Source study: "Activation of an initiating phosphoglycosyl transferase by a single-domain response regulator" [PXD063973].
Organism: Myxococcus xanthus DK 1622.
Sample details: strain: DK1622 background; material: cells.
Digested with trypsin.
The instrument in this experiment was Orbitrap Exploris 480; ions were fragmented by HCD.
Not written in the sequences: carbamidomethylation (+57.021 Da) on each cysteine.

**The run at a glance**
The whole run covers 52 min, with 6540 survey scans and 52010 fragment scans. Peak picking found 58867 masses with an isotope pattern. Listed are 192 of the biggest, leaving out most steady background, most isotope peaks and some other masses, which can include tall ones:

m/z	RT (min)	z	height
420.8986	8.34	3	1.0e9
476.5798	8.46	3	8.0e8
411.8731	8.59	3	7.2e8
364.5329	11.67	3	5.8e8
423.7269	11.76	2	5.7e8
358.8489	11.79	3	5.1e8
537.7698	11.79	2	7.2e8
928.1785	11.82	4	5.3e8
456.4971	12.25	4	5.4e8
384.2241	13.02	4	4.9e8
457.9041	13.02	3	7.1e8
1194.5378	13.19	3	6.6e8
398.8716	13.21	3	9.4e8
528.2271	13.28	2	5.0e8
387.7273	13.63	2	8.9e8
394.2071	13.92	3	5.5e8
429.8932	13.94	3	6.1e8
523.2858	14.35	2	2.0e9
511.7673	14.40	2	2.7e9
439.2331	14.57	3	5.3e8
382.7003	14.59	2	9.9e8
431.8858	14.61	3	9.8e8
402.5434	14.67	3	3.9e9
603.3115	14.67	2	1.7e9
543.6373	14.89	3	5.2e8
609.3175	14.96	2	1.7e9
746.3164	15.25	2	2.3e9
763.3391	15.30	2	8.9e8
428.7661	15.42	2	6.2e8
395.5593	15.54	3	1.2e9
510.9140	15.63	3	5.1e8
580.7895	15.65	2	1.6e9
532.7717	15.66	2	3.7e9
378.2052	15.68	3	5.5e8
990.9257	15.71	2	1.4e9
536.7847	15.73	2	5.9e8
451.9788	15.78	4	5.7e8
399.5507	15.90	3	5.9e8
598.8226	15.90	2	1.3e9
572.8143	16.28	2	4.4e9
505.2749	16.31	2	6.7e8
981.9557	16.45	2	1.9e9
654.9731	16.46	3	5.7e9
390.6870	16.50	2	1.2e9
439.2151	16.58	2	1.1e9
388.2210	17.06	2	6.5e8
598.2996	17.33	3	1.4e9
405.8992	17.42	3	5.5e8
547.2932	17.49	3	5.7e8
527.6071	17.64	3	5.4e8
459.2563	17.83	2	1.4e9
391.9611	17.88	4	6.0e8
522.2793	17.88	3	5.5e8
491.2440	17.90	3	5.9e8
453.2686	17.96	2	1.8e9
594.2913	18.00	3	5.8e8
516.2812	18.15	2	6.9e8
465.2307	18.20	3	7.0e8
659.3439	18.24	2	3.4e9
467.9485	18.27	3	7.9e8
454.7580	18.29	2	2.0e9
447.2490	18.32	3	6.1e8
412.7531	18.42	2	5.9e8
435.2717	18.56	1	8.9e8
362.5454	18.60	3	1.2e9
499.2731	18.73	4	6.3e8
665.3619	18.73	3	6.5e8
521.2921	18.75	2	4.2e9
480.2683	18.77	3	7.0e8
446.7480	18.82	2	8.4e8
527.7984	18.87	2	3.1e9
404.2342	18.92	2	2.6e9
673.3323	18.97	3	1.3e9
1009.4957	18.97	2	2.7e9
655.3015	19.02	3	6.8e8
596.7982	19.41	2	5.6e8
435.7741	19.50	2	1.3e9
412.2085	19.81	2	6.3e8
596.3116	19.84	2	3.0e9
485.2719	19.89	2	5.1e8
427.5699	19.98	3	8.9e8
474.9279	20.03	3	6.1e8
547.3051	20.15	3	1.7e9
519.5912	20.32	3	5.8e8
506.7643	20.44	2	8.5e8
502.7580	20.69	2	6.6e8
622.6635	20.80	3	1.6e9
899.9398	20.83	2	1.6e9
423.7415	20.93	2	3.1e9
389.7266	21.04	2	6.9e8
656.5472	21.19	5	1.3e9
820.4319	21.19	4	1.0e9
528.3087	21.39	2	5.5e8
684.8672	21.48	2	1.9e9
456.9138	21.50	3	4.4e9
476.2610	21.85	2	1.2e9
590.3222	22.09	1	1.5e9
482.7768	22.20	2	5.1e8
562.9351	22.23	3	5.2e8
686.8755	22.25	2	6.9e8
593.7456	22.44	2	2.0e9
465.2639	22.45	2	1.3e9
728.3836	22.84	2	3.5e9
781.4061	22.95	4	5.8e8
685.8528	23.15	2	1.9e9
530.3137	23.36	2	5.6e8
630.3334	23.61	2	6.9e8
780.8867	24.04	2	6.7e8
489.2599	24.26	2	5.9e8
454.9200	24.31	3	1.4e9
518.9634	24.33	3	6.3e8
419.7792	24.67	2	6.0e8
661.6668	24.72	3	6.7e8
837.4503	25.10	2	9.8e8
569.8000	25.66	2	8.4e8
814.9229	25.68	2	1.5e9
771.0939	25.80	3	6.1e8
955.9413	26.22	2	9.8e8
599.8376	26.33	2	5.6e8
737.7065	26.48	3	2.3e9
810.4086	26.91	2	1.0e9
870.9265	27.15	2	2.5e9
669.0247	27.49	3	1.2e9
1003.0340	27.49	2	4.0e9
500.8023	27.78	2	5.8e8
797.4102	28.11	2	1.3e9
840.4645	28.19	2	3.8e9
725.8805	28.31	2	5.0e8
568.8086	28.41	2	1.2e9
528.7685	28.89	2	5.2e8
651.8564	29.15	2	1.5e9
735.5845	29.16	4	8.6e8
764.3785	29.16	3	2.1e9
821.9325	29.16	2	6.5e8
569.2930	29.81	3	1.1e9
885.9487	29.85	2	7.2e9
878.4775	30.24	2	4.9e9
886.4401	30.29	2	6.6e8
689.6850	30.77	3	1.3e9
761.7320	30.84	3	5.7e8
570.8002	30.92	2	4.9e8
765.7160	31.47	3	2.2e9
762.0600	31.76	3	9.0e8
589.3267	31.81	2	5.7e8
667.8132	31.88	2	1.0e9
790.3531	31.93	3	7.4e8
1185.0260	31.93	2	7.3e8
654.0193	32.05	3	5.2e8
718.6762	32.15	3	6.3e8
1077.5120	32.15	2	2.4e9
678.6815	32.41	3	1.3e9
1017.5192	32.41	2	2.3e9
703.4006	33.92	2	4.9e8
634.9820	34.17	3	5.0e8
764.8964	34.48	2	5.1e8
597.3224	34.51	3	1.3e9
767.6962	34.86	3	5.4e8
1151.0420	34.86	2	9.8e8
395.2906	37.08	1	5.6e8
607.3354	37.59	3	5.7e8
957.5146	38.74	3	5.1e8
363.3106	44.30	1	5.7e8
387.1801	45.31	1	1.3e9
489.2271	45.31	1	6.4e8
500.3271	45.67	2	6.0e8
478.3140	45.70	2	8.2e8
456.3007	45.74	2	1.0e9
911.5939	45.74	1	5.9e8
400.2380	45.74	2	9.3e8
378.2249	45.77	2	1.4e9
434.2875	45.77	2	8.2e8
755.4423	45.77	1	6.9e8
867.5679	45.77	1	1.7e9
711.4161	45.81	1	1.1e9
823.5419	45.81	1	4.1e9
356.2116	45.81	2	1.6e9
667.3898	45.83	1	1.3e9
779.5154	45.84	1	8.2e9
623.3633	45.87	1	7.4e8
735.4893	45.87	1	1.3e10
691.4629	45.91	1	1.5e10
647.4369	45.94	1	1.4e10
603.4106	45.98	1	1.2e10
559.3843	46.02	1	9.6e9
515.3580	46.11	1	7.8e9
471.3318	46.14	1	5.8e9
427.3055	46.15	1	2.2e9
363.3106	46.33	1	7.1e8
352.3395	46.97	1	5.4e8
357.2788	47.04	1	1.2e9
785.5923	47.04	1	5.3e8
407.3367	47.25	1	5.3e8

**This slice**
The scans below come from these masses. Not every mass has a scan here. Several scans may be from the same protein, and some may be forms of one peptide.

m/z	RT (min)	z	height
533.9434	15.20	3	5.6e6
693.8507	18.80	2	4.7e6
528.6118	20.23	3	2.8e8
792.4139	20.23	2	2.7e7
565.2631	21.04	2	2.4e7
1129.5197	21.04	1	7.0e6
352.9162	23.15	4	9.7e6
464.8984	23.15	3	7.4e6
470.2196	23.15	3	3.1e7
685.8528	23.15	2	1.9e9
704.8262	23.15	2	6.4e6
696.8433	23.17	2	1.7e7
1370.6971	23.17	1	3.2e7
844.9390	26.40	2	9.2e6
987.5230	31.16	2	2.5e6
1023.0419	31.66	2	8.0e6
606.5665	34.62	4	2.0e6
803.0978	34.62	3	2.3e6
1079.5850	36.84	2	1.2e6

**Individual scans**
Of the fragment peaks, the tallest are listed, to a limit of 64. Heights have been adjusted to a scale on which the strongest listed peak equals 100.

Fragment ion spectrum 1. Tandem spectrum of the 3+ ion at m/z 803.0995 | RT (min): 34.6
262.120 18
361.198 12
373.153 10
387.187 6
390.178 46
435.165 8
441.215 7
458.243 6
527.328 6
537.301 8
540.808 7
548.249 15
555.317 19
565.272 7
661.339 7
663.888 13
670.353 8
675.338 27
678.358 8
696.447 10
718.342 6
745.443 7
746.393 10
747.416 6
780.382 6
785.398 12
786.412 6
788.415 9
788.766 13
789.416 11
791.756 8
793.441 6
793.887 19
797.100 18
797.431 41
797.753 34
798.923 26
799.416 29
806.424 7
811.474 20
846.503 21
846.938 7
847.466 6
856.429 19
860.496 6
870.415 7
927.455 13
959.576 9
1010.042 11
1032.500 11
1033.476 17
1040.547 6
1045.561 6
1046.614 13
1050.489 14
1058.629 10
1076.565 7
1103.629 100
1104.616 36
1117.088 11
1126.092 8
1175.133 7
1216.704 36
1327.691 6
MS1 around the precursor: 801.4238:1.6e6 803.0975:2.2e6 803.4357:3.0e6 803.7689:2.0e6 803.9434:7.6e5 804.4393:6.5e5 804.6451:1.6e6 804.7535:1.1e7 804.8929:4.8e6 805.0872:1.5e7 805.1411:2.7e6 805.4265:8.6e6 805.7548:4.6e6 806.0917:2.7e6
Explained peaks: 661.339 y13-H2O++ | 670.353 y13++ | 675.338 b13++ | 696.447 b6 | 797.100 prec-H2O+++ | 797.431 prec-NH3+++ | 798.923 y16++ | 811.474 b7 | 846.938 b16++ | 856.429 y17++ | 1058.629 y10 | 1076.565 y21++ | 1117.088 b22++ | 1126.092 y22++
Best candidate: RVLIVDDVASSGDTLELATALAR + a sodium ion in place of a proton (+21.982 Da) (site open) (prob. 30%)

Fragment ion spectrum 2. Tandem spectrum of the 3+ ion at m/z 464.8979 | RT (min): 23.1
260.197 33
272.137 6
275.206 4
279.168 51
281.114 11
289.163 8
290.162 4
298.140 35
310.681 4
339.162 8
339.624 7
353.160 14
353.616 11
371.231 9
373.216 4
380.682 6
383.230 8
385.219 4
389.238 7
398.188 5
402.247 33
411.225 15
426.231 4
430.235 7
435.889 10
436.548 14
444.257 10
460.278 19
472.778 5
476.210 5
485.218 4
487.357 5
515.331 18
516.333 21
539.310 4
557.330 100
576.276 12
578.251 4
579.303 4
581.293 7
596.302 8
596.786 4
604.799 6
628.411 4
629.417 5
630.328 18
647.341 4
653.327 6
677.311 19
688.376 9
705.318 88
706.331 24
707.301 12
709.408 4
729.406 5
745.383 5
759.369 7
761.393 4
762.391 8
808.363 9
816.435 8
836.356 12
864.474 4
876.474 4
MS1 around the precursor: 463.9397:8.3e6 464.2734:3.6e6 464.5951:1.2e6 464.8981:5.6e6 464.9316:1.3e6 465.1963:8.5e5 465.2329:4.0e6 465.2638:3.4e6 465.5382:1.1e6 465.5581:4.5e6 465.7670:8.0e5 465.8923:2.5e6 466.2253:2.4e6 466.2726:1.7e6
Explained peaks: 260.197 y2 | 279.168 y5++ | 298.140 internal PAE | 371.231 y3-H2O | 389.238 y3 | 411.225 internal PAEL | 426.231 b4 | 435.889 y12+++ | 460.278 y4 | 557.330 y5 | 604.799 y11++ | 653.327 y12++ | 688.376 y6 | 705.318 b7 | 808.363 a8 | 836.356 b8
Best candidate: SPQLAGEMPAELK + a sodium ion in place of a proton (+21.982 Da) (site open) (prob. 90%)

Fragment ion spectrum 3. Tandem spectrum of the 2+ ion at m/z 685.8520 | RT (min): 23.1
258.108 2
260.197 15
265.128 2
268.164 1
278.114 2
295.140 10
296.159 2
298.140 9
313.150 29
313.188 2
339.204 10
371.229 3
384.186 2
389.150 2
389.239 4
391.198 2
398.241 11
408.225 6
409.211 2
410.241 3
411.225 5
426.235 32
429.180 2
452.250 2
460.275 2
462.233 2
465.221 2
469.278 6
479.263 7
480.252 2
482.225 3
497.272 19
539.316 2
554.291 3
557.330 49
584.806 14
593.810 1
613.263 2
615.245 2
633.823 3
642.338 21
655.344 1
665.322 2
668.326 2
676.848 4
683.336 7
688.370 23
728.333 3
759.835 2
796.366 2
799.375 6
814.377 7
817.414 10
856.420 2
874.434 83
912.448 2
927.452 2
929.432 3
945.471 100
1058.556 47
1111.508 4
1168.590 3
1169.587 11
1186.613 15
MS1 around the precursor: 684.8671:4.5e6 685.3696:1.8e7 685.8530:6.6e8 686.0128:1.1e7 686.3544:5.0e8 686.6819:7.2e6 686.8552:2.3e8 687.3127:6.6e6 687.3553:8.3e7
Against scan 2, the neutral mass is about 21.98 Da lighter. Recurring here: scan 2's b4, y2, y3, y4, y5 and y6. Shifted by that mass, divided by the ion's charge: that scan's b7 to 683.336, b8 to 814.377, y11++ to 593.810, y12++ to 642.338.
Explained peaks: 258.108 internal AGE | 260.197 y2 | 295.140 b3-H2O | 298.140 internal PAE | 313.150 b3 | 313.188 internal QLA | 339.204 internal PQL | 371.229 y3-H2O | 389.150 internal AGEM | 389.239 y3 | 398.241 a4 | 408.225 b4-H2O | 409.211 y7++ | 410.241 internal PQLA | 411.225 internal PAEL | 426.235 b4 | 429.180 internal EMPA | 460.275 y4 | 469.278 a5 | 479.263 b5-H2O | 497.272 b5 | 539.316 y5-H2O | 554.291 b6 | 557.330 y5 | 584.806 y11-H2O++ | 593.810 y11++ | 633.823 y12-NH3++ | 642.338 y12++ | 655.344 a7 | 665.322 b7-H2O | 676.848 prec-H2O++ | 683.336 b7 | 688.370 y6 | 796.366 b8-H2O | 814.377 b8 | 817.414 y7 | 856.420 y8-H2O | 874.434 y8 | 927.452 y9-H2O | 945.471 y9 | 1058.556 y10 | 1111.508 b11 | 1169.587 y11-NH3 | 1186.613 y11
Best candidate: SPQLAGEMPAELK (prob. 99%)

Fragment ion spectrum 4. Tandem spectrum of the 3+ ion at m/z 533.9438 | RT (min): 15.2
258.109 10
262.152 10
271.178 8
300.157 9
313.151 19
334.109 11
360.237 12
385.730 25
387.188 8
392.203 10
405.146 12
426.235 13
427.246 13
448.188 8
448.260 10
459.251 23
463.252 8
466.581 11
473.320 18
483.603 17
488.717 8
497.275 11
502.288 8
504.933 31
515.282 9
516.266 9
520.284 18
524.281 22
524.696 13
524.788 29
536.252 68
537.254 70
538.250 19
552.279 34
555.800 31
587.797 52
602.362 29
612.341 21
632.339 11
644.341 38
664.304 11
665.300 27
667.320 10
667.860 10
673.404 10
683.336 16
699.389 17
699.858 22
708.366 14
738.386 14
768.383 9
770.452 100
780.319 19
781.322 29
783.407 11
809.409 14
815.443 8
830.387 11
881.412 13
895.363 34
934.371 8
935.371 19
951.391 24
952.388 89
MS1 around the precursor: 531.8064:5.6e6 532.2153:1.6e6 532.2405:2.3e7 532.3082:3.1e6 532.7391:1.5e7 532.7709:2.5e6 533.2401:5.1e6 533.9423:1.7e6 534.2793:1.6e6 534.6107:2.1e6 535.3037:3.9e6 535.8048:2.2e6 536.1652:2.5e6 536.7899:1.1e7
Relative to scan 3, this peptide measures about 229.12 Da heavier. Recurring here: scan 3's b3, b4, b5 and b7. Moved by the same mass, divided by the ion's charge: scan 3's y11++ to 708.366 (y13++ here).
Explained peaks: 258.109 internal AGE | 313.151 b3 | 334.109 internal GEM[Oxidation] | 360.237 y3 | 385.730 y7++ | 405.146 internal AGEM[Oxidation] | 426.235 b4 | 427.246 y8-CH4SO++ | 459.251 y8++ | 473.320 y4 | 497.275 b5 | 504.933 y14+++ | 520.284 y10-CH4SO++ | 552.279 y10++ | 555.800 y11-CH4SO++ | 587.797 y11++ | 602.362 y5 | 612.341 y12-CH4SO++ | 644.341 y12++ | 673.404 y6 | 683.336 b7 | 699.858 y13-NH3++ | 708.366 y13++ | 770.452 y7
Best candidate: SPQLAGEM[Oxidation]PAELKGR (prob. 99%)

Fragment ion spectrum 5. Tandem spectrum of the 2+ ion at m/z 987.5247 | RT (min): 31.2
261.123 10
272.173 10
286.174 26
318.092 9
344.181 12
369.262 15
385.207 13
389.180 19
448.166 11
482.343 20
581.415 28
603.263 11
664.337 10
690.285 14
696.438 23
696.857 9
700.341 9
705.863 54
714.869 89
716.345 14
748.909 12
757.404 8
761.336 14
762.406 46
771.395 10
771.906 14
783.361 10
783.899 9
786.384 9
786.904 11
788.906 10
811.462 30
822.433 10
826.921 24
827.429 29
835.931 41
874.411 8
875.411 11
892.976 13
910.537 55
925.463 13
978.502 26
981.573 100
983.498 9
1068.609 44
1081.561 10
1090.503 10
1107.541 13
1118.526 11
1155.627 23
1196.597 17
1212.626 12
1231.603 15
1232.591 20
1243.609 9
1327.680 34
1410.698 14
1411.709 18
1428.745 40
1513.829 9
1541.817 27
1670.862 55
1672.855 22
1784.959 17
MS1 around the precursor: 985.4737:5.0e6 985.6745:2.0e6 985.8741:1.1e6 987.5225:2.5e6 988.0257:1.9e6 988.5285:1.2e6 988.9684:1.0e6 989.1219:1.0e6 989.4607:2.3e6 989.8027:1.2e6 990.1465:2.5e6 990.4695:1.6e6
Explained peaks: 286.174 y3-H2O | 344.181 internal TLE | 369.262 b3 | 482.343 b4 | 581.415 b5 | 664.337 b13++ | 696.438 b6 | 705.863 b14-H2O++ | 714.869 b14++ | 762.406 b15-H2O++ | 811.462 b7 | 826.921 b16-H2O++ | 827.429 b16-NH3++ | 835.931 b16++ | 910.537 b8 | 978.502 prec-H2O++ | 981.573 b9 | 1068.609 b10 | 1155.627 b11 | 1327.680 b13 | 1410.698 b14-H2O | 1411.709 b14-NH3 | 1428.745 b14 | 1513.829 a15 | 1541.817 b15 | 1670.862 b16
Best candidate: RVLIVDDVASSGDTLELAT (prob. 99%)

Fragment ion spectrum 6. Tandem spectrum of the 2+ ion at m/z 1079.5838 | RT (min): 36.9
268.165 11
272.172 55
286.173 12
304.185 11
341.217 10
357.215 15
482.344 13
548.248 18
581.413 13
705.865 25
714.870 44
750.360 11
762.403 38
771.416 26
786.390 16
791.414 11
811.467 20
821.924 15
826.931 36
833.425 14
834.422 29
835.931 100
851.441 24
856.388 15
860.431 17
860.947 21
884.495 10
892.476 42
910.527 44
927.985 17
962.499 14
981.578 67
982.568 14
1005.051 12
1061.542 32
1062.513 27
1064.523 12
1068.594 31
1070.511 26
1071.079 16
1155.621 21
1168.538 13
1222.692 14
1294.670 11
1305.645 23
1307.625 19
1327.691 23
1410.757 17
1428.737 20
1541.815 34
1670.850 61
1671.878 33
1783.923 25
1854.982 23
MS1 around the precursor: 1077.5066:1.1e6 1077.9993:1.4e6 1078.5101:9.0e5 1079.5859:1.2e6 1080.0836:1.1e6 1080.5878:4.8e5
Against scan 5, the neutral mass is about 184.12 Da heavier. The peaks in common include that scan's b10, b11, b13, b14, b14++, b15, b16 and b16++.
Explained peaks: 286.173 y3-H2O | 304.185 y3 | 357.215 y4-H2O | 482.344 b4 | 581.413 b5 | 705.865 b14-H2O++ | 714.870 b14++ | 762.403 b15-H2O++ | 771.416 b15++ | 811.467 b7 | 826.931 b16-H2O++ | 835.931 b16++ | 892.476 b17++ | 910.527 b8 | 927.985 b18++ | 981.578 b9 | 1005.051 b20-H2O++ | 1068.594 b10 | 1071.079 prec-NH3++ | 1155.621 b11 | 1327.691 b13 | 1428.737 b14 | 1541.815 b15 | 1670.850 b16 | 1783.923 b17 | 1854.982 b18
Best candidate: RVLIVDDVASSGDTLELATAL (prob. 99%)

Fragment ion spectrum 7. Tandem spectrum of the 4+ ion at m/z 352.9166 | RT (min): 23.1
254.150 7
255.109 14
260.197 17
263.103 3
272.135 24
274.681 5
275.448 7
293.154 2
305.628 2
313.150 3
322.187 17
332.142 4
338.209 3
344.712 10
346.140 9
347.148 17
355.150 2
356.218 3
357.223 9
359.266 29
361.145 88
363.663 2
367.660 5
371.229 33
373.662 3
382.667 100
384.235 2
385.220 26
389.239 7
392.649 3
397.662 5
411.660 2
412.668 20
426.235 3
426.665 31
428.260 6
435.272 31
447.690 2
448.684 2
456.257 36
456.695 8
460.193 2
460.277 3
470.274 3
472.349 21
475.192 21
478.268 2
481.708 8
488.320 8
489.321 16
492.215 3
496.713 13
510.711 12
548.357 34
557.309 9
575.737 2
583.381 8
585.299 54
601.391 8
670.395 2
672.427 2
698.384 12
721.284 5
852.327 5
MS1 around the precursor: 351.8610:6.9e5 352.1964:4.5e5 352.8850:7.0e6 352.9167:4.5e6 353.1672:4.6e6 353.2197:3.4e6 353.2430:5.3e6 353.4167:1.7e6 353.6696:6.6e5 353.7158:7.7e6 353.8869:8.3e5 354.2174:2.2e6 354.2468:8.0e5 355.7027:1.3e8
Explained peaks: 260.197 y2 | 313.150 b3 | 371.229 y3-H2O | 389.239 y3 | 426.235 b4 | 447.690 y8-H2O++ | 456.695 y8++ | 460.277 y4 | 492.215 y9++ | 721.284 b7 | 852.327 b8
Best candidate: SPQLAGEMPAELK and a calcium ion in place of two protons (+37.947 Da), position not fixed by the fragments (prob. 40%)

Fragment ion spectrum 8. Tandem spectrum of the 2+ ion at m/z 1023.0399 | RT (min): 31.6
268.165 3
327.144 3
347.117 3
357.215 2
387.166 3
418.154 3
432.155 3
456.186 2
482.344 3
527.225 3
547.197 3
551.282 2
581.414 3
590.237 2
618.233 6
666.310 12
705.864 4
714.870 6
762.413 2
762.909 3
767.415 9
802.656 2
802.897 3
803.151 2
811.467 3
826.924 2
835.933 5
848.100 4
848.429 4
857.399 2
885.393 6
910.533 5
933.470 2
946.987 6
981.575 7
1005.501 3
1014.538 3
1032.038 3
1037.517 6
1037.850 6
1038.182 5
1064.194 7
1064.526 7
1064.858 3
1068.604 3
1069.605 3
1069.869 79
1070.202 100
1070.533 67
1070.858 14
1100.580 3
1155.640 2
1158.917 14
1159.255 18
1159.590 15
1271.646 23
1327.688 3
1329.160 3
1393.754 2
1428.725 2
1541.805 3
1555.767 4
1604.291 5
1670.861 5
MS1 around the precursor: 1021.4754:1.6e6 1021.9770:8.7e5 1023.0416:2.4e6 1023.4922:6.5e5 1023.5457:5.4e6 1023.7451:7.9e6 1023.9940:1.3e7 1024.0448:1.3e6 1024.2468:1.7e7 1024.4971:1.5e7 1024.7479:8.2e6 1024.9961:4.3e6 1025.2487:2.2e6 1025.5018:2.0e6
Compared with scan 5, this peptide measures about 71.03 Da heavier. Recurring here: scan 5's b10, b11, b13, b14, b14++, b15, b16 and b16++.
Explained peaks: 357.215 y4-H2O | 482.344 b4 | 581.414 b5 | 705.864 b14-H2O++ | 714.870 b14++ | 762.413 b15-H2O++ | 762.909 b15-NH3++ | 811.467 b7 | 826.924 b16-H2O++ | 835.933 b16++ | 910.533 b8 | 981.575 b9 | 1014.538 prec-NH3++ | 1068.604 b10 | 1069.605 b10 13C | 1155.640 b11 | 1327.688 b13 | 1428.725 b14 | 1541.805 b15 | 1670.861 b16
Best candidate: RVLIVDDVASSGDTLELATA (prob. 90%)

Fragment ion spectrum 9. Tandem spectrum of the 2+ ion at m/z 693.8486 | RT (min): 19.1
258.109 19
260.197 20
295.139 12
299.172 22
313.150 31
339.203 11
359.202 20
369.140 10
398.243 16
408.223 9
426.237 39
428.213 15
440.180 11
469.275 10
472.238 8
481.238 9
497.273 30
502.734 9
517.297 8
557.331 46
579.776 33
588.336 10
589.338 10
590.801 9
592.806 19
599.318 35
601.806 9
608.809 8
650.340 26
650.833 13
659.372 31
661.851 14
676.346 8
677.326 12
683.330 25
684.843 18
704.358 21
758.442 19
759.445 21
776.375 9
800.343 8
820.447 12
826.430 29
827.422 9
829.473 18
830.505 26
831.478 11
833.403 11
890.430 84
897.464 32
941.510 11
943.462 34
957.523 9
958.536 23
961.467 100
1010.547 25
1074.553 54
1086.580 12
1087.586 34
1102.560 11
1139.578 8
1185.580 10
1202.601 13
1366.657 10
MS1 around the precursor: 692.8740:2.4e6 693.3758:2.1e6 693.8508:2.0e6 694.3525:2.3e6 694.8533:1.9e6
Against scan 3, this peptide measures about 15.99 Da heavier. Recurring here: that scan's b3, b4, b5, b7, y2 and y5. Shifted by that mass: that scan's y6 to 704.358, y7 to 833.403, y8 to 890.430, y9 to 961.467, y10 to 1074.553.
Explained peaks: 258.109 internal AGE | 260.197 y2 | 295.139 b3-H2O | 313.150 b3 | 339.203 internal PQL | 398.243 a4 | 408.223 b4-H2O | 426.237 b4 | 469.275 a5 | 472.238 y9-H2O++ | 481.238 y9++ | 497.273 b5 | 557.331 y5 | 592.806 y11-H2O++ | 601.806 y11++ | 650.340 y12++ | 661.851 prec-CH4SO++ | 683.330 b7 | 684.843 prec-H2O++ | 704.358 y6 | 826.430 y8-CH4SO | 833.403 y7 | 890.430 y8 | 897.464 y9-CH4SO | 943.462 y9-H2O | 961.467 y9 | 1010.547 y10-CH4SO | 1074.553 y10 | 1185.580 y11-NH3 | 1202.601 y11
Best candidate: SPQLAGEM[Oxidation]PAELK (prob. 99%)
Probably co-isolated: AVQEQAVAAADLAK, charge 2, m/z 692.87; its peaks: 299.172 b3 | 428.213 b4 | 517.297 y5 | 588.336 y6 | 659.372 y7 | 758.442 y8 | 829.473 y9 | 1086.580 y11

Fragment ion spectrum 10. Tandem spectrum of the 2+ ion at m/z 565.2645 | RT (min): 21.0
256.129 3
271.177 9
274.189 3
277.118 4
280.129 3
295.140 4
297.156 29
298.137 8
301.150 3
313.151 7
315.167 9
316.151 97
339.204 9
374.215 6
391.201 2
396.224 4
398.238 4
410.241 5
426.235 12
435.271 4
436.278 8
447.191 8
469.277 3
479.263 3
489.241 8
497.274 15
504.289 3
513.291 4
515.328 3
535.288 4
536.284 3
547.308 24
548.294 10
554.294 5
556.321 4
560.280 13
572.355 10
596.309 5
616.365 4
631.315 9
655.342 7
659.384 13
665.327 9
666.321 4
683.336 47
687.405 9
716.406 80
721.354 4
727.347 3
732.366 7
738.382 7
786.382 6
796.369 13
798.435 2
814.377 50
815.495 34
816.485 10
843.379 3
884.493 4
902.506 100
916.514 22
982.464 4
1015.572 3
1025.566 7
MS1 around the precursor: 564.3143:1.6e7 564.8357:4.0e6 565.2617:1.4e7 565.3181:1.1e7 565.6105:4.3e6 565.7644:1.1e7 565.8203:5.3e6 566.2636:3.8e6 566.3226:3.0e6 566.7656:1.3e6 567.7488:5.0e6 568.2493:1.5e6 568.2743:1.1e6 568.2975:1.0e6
Against scan 3, the neutral mass is about 241.17 Da lighter. Recurring here: that scan's b3, b4, b5, b6, b7 and b8. Moved by the same mass: scan 3's y5 to 316.151 (y3 here), y6 to 447.191 (y4 here).
Explained peaks: 295.140 b3-H2O | 298.137 y3-H2O | 313.151 b3 | 316.151 y3 | 339.204 internal PQL | 398.238 a4 | 410.241 internal PQLA | 426.235 b4 | 447.191 y4 | 469.277 a5 | 479.263 b5-H2O | 497.274 b5 | 536.284 b6-H2O | 554.294 b6 | 596.309 internal PQLAGE | 655.342 a7 | 665.327 b7-H2O | 683.336 b7 | 786.382 a8 | 796.369 b8-H2O | 814.377 b8 | 982.464 b10
Best candidate: SPQLAGEMPAE (prob. 99%)

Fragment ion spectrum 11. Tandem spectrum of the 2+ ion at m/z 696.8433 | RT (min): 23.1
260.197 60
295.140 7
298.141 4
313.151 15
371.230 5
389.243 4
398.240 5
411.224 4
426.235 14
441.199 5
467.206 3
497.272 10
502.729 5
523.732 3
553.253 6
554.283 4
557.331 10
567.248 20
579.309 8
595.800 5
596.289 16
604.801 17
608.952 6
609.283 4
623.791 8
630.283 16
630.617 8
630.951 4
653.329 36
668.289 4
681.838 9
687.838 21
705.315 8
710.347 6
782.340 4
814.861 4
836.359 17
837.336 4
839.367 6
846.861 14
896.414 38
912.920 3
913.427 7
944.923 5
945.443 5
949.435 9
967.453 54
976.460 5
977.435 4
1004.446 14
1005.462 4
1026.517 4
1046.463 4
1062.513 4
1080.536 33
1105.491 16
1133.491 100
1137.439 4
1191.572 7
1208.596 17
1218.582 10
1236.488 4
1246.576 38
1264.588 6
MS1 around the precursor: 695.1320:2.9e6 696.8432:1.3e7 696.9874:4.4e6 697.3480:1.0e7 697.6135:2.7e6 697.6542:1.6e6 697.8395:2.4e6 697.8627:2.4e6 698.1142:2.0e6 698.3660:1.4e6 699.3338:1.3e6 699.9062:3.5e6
Same neutral mass as scan 2, in a different charge state and at about the same time. Shared peaks include scan 2's b4, b7, b8, y2, y3, y5, y11++ and y12++.
Explained peaks: 260.197 y2 | 295.140 b3-H2O | 298.141 internal PAE | 313.151 b3 | 371.230 y3-H2O | 389.243 y3 | 398.240 a4 | 411.224 internal PAEL | 426.235 b4 | 497.272 b5 | 557.331 y5 | 595.800 y11-H2O++ | 596.289 y11-NH3++ | 604.801 y11++ | 653.329 y12++ | 687.838 prec-H2O++ | 705.315 b7 | 836.359 b8 | 896.414 y8 | 949.435 y9-H2O | 967.453 y9 | 976.460 a10 | 1004.446 b10 | 1080.536 y10 | 1105.491 a11 | 1133.491 b11 | 1191.572 y11-NH3 | 1208.596 y11 | 1218.582 a12 | 1246.576 b12
Best candidate: SPQLAGEMPAELK, carrying a sodium ion in place of a proton (+21.982 Da) at an undetermined site (prob. 90%)

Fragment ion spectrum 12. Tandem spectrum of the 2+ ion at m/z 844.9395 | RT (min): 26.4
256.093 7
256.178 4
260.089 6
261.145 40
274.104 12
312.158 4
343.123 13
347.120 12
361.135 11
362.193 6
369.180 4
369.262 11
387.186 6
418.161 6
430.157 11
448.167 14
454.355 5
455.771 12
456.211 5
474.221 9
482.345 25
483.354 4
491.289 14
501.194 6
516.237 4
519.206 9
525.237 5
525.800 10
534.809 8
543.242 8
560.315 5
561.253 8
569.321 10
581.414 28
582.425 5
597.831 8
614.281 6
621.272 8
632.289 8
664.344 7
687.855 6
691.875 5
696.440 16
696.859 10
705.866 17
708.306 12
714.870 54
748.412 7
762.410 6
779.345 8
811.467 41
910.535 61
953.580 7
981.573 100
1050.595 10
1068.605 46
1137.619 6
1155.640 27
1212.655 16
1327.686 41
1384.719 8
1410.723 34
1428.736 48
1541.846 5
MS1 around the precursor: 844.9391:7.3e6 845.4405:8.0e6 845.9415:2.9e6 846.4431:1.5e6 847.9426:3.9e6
Relative to scan 5, this peptide measures about 285.17 Da lighter. Shared peaks include that scan's b8, b9, b10, b11, b13, b13++, b14 and b14++.
Explained peaks: 256.093 internal GDT-H2O | 256.178 b2 | 260.089 internal SGD | 261.145 y2 | 274.104 internal GDT | 347.120 internal SSGD | 361.135 internal SGDT | 362.193 y3 | 369.262 b3 | 387.186 internal GDTL | 455.771 b8++ | 482.345 b4 | 491.289 b9++ | 525.800 b10-H2O++ | 534.809 b10++ | 569.321 b11-H2O++ | 581.414 b5 | 597.831 b12-H2O++ | 621.272 y6 | 664.344 b13++ | 696.440 b6 | 705.866 b14-H2O++ | 708.306 y7 | 714.870 b14++ | 762.410 b15-H2O++ | 779.345 y8 | 811.467 b7 | 910.535 b8 | 953.580 a9 | 981.573 b9 | 1050.595 b10-H2O | 1068.605 b10 | 1137.619 b11-H2O | 1155.640 b11 | 1212.655 b12 | 1327.686 b13 | 1410.723 b14-H2O | 1428.736 b14
Best candidate: RVLIVDDVASSGDTLE (prob. 99%)

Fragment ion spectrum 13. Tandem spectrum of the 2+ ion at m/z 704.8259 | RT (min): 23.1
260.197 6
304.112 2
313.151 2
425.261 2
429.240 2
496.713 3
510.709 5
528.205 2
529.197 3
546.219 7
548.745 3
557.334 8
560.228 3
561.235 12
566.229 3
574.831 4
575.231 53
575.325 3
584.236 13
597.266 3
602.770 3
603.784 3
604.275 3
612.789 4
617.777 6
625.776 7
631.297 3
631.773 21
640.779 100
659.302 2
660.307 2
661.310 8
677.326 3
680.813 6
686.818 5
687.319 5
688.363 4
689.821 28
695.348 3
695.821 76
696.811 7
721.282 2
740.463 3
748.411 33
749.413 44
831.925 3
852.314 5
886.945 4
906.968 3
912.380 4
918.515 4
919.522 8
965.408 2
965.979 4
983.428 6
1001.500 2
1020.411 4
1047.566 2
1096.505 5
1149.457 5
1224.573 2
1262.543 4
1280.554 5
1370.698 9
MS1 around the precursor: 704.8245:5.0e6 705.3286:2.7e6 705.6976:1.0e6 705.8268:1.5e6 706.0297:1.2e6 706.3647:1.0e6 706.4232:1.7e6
Against scan 3, this peptide measures about 37.95 Da heavier. The peaks in common include scan 3's b3, y2, y5 and y6. Moved by the same mass: that scan's b7 to 721.282, b8 to 852.314, b11 to 1149.457, y8 to 912.380, y9 to 983.428.
Explained peaks: 260.197 y2 | 313.151 b3 | 548.745 y10++ | 557.334 y5 | 603.784 y11-H2O++ | 604.275 y11-NH3++ | 612.789 y11++ | 661.310 y12++ | 688.363 y6 | 695.821 prec-H2O++ | 721.282 b7 | 852.314 b8 | 912.380 y8 | 965.408 y9-H2O | 983.428 y9 | 1020.411 b10 | 1096.505 y10 | 1149.457 b11 | 1224.573 y11 | 1262.543 b12
Best candidate: SPQLAGEMPAELK and a calcium ion in place of two protons (+37.947 Da), position not fixed by the fragments (prob. 90%)

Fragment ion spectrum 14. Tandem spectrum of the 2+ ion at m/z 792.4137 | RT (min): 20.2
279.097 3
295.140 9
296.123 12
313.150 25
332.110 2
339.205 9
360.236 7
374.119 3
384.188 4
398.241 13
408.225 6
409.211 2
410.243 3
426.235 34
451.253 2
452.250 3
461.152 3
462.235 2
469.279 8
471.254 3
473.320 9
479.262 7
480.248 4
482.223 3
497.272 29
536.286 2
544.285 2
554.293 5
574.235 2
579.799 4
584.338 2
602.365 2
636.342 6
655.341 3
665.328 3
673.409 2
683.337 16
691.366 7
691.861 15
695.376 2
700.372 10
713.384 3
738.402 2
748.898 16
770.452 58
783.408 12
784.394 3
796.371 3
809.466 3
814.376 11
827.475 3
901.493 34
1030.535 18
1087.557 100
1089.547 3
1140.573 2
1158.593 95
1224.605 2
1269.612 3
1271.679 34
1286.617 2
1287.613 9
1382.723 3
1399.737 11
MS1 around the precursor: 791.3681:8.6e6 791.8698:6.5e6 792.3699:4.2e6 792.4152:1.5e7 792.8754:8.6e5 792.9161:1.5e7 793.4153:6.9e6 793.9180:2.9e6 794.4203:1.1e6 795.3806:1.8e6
Relative to scan 4, this peptide measures about 16.00 Da lighter. Shared peaks include scan 4's b3, b4, b5, b7, y3, y4, y5 and y7. Moved by the same mass, divided by the ion's charge: scan 4's y8++ to 451.253, y10++ to 544.285, y11++ to 579.799, y12++ to 636.342, y13++ to 700.372.
Explained peaks: 295.140 b3-H2O | 296.123 b3-NH3 | 313.150 b3 | 339.205 internal PQL | 360.236 y3 | 398.241 a4 | 408.225 b4-H2O | 409.211 b4-NH3 | 410.243 internal PQLA | 426.235 b4 | 451.253 y8++ | 469.279 a5 | 473.320 y4 | 479.262 b5-H2O | 480.248 b5-NH3 | 497.272 b5 | 536.286 b6-H2O | 544.285 y10++ | 554.293 b6 | 579.799 y11++ | 602.365 y5 | 636.342 y12++ | 655.341 a7 | 665.328 b7-H2O | 683.337 b7 | 691.366 y13-H2O++ | 691.861 y13-NH3++ | 700.372 y13++ | 748.898 y14++ | 770.452 y7 | 783.408 prec-H2O++ | 796.371 b8-H2O | 814.376 b8 | 901.493 y8 | 1030.535 y9 | 1087.557 y10 | 1140.573 y11-H2O | 1158.593 y11 | 1271.679 y12 | 1382.723 y13-NH3 | 1399.737 y13
Best candidate: SPQLAGEMPAELKGR (prob. 99%)

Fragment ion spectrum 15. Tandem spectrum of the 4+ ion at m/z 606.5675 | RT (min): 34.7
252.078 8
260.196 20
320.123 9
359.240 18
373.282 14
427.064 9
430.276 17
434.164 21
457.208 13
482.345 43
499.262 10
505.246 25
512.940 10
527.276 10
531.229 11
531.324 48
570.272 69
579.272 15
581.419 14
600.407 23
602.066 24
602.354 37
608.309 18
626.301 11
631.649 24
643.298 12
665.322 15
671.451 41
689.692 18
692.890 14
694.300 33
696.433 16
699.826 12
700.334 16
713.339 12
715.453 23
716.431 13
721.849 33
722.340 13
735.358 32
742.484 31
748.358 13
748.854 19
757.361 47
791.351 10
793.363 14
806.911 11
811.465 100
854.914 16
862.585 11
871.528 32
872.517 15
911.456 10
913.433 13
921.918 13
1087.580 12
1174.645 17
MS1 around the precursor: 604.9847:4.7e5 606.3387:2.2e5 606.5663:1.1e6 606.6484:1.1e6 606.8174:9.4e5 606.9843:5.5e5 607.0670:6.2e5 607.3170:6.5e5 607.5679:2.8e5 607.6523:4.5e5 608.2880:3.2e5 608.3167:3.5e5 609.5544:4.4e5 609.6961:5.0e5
Against scan 6, the neutral mass is about 265.09 Da heavier. The peaks in common include scan 6's b4, b5 and b7.
Explained peaks: 359.240 y3 | 430.276 y4 | 482.345 b4 | 531.324 y5 | 581.419 b5 | 602.066 prec-H2O++++ | 602.354 y6 | 626.301 y12-NH3++ | 696.433 b6 | 713.339 y14-NH3++ | 715.453 y7 | 721.849 y14++ | 748.358 y15-H2O++ | 748.854 y15-NH3++ | 757.361 y15++ | 806.911 y16++ | 811.465 b7 | 854.914 b16++ | 911.456 b17++ | 921.918 y18++
Best candidate: RVLIVDDVASSGDTLELATALAR + a calcium ion in place of two protons (+37.947 Da) (site open) (prob. 90%)

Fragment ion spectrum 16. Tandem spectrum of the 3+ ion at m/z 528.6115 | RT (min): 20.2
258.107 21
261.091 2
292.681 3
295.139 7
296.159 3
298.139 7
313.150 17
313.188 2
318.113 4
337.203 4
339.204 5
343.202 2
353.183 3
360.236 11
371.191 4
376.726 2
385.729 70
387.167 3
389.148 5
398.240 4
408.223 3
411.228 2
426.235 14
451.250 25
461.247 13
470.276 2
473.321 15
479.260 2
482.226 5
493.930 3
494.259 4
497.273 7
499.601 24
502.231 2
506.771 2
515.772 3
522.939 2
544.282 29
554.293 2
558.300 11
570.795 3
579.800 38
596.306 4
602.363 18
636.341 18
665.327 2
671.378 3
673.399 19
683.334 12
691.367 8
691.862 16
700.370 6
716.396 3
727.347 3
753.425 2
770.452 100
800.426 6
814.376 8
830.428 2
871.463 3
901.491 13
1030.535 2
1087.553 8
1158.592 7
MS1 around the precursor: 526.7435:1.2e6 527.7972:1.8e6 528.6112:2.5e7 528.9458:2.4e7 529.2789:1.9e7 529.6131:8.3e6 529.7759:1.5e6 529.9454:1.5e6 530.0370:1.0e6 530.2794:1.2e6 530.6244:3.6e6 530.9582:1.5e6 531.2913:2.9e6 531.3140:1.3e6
The same neutral mass as scan 14, at another charge and at about the same time. The peaks in common include scan 14's y8++, y9, y10, y10++, y11, y11++, y12++ and y13++.
Explained peaks: 258.107 internal AGE | 261.091 internal EM | 292.681 y5-H2O++ | 295.139 b3-H2O | 298.139 internal PAE | 313.150 b3 | 313.188 internal QLA | 318.113 internal GEM | 337.203 y6++ | 339.204 internal PQL | 360.236 y3 | 371.191 internal LAGE | 376.726 y7-H2O++ | 385.729 y7++ | 389.148 internal AGEM | 398.240 a4 | 408.223 b4-H2O | 426.235 b4 | 451.250 y8++ | 473.321 y4 | 479.260 b5-H2O | 497.273 b5 | 499.601 y14+++ | 506.771 y9-H2O++ | 515.772 y9++ | 522.939 prec-NH3+++ | 544.282 y10++ | 554.293 b6 | 570.795 y11-H2O++ | 579.800 y11++ | 596.306 internal PQLAGE | 602.363 y5 | 636.341 y12++ | 665.327 b7-H2O | 673.399 y6 | 683.334 b7 | 691.367 y13-H2O++ | 691.862 y13-NH3++ | 700.370 y13++ | 753.425 y7-NH3 | 770.452 y7 | 814.376 b8 | 901.491 y8 | 1030.535 y9 | 1087.553 y10 | 1158.592 y11
Best candidate: SPQLAGEMPAELKGR (prob. 99%)
Probably co-isolated: WAELPTGGAR, charge 2, m/z 529.28; its peaks: 387.167 b3 | 461.247 y5 | 558.300 y6 | 800.426 y8 | 871.463 y9

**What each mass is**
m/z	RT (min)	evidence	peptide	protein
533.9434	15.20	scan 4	SPQLAGEM[Oxidation]PAELKGR	Phosphoribosyl transferase domain protein (Q1DDD8)
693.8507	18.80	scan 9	SPQLAGEM[Oxidation]PAELK	Phosphoribosyl transferase domain protein (Q1DDD8)
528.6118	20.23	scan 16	SPQLAGEMPAELKGR	Phosphoribosyl transferase domain protein (Q1DDD8)
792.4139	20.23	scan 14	SPQLAGEMPAELKGR	Phosphoribosyl transferase domain protein (Q1DDD8)
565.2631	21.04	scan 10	SPQLAGEMPAE	Phosphoribosyl transferase domain protein (Q1DDD8)
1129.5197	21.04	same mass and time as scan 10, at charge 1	SPQLAGEMPAE	Phosphoribosyl transferase domain protein (Q1DDD8)
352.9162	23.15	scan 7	SPQLAGEMPAELK, carrying a calcium ion in place of two protons (+37.947 Da) at an undetermined site (only a guess)	Phosphoribosyl transferase domain protein (Q1DDD8), if the peptide is right
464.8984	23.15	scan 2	SPQLAGEMPAELK with a sodium ion in place of a proton (+21.982 Da); the site is not settled	Phosphoribosyl transferase domain protein (Q1DDD8)
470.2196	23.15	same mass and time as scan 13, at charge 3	SPQLAGEMPAELK with a calcium ion in place of two protons (+37.947 Da); the site is not settled	Phosphoribosyl transferase domain protein (Q1DDD8)
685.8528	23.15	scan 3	SPQLAGEMPAELK	Phosphoribosyl transferase domain protein (Q1DDD8)
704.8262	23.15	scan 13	SPQLAGEMPAELK plus a calcium ion in place of two protons (+37.947 Da), site not determined	Phosphoribosyl transferase domain protein (Q1DDD8)
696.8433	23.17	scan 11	SPQLAGEMPAELK, carrying a sodium ion in place of a proton (+21.982 Da) at an undetermined site	Phosphoribosyl transferase domain protein (Q1DDD8)
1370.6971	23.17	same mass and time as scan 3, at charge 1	SPQLAGEMPAELK	Phosphoribosyl transferase domain protein (Q1DDD8)
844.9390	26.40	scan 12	RVLIVDDVASSGDTLE	Phosphoribosyl transferase domain protein (Q1DDD8)
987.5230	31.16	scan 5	RVLIVDDVASSGDTLELAT	Phosphoribosyl transferase domain protein (Q1DDD8)
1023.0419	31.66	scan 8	RVLIVDDVASSGDTLELATA	Phosphoribosyl transferase domain protein (Q1DDD8)
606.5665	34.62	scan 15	RVLIVDDVASSGDTLELATALAR plus a calcium ion in place of two protons (+37.947 Da), site not determined	Phosphoribosyl transferase domain protein (Q1DDD8)
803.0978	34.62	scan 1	RVLIVDDVASSGDTLELATALAR and a sodium ion in place of a proton (+21.982 Da), position not fixed by the fragments (only a guess)	Phosphoribosyl transferase domain protein (Q1DDD8), if the peptide is right
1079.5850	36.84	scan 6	RVLIVDDVASSGDTLELATAL	Phosphoribosyl transferase domain protein (Q1DDD8)

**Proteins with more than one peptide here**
- Scans 2, 3, 4, 5, 6, 8, 9, 10, 11, 12, 13, 14, 15 and 16: 8 peptides of Phosphoribosyl transferase domain protein (MXAN_1075, Q1DDD8). These scans cover residues 154-191 of its 247 residues. Scans 1 and 7 may belong here too.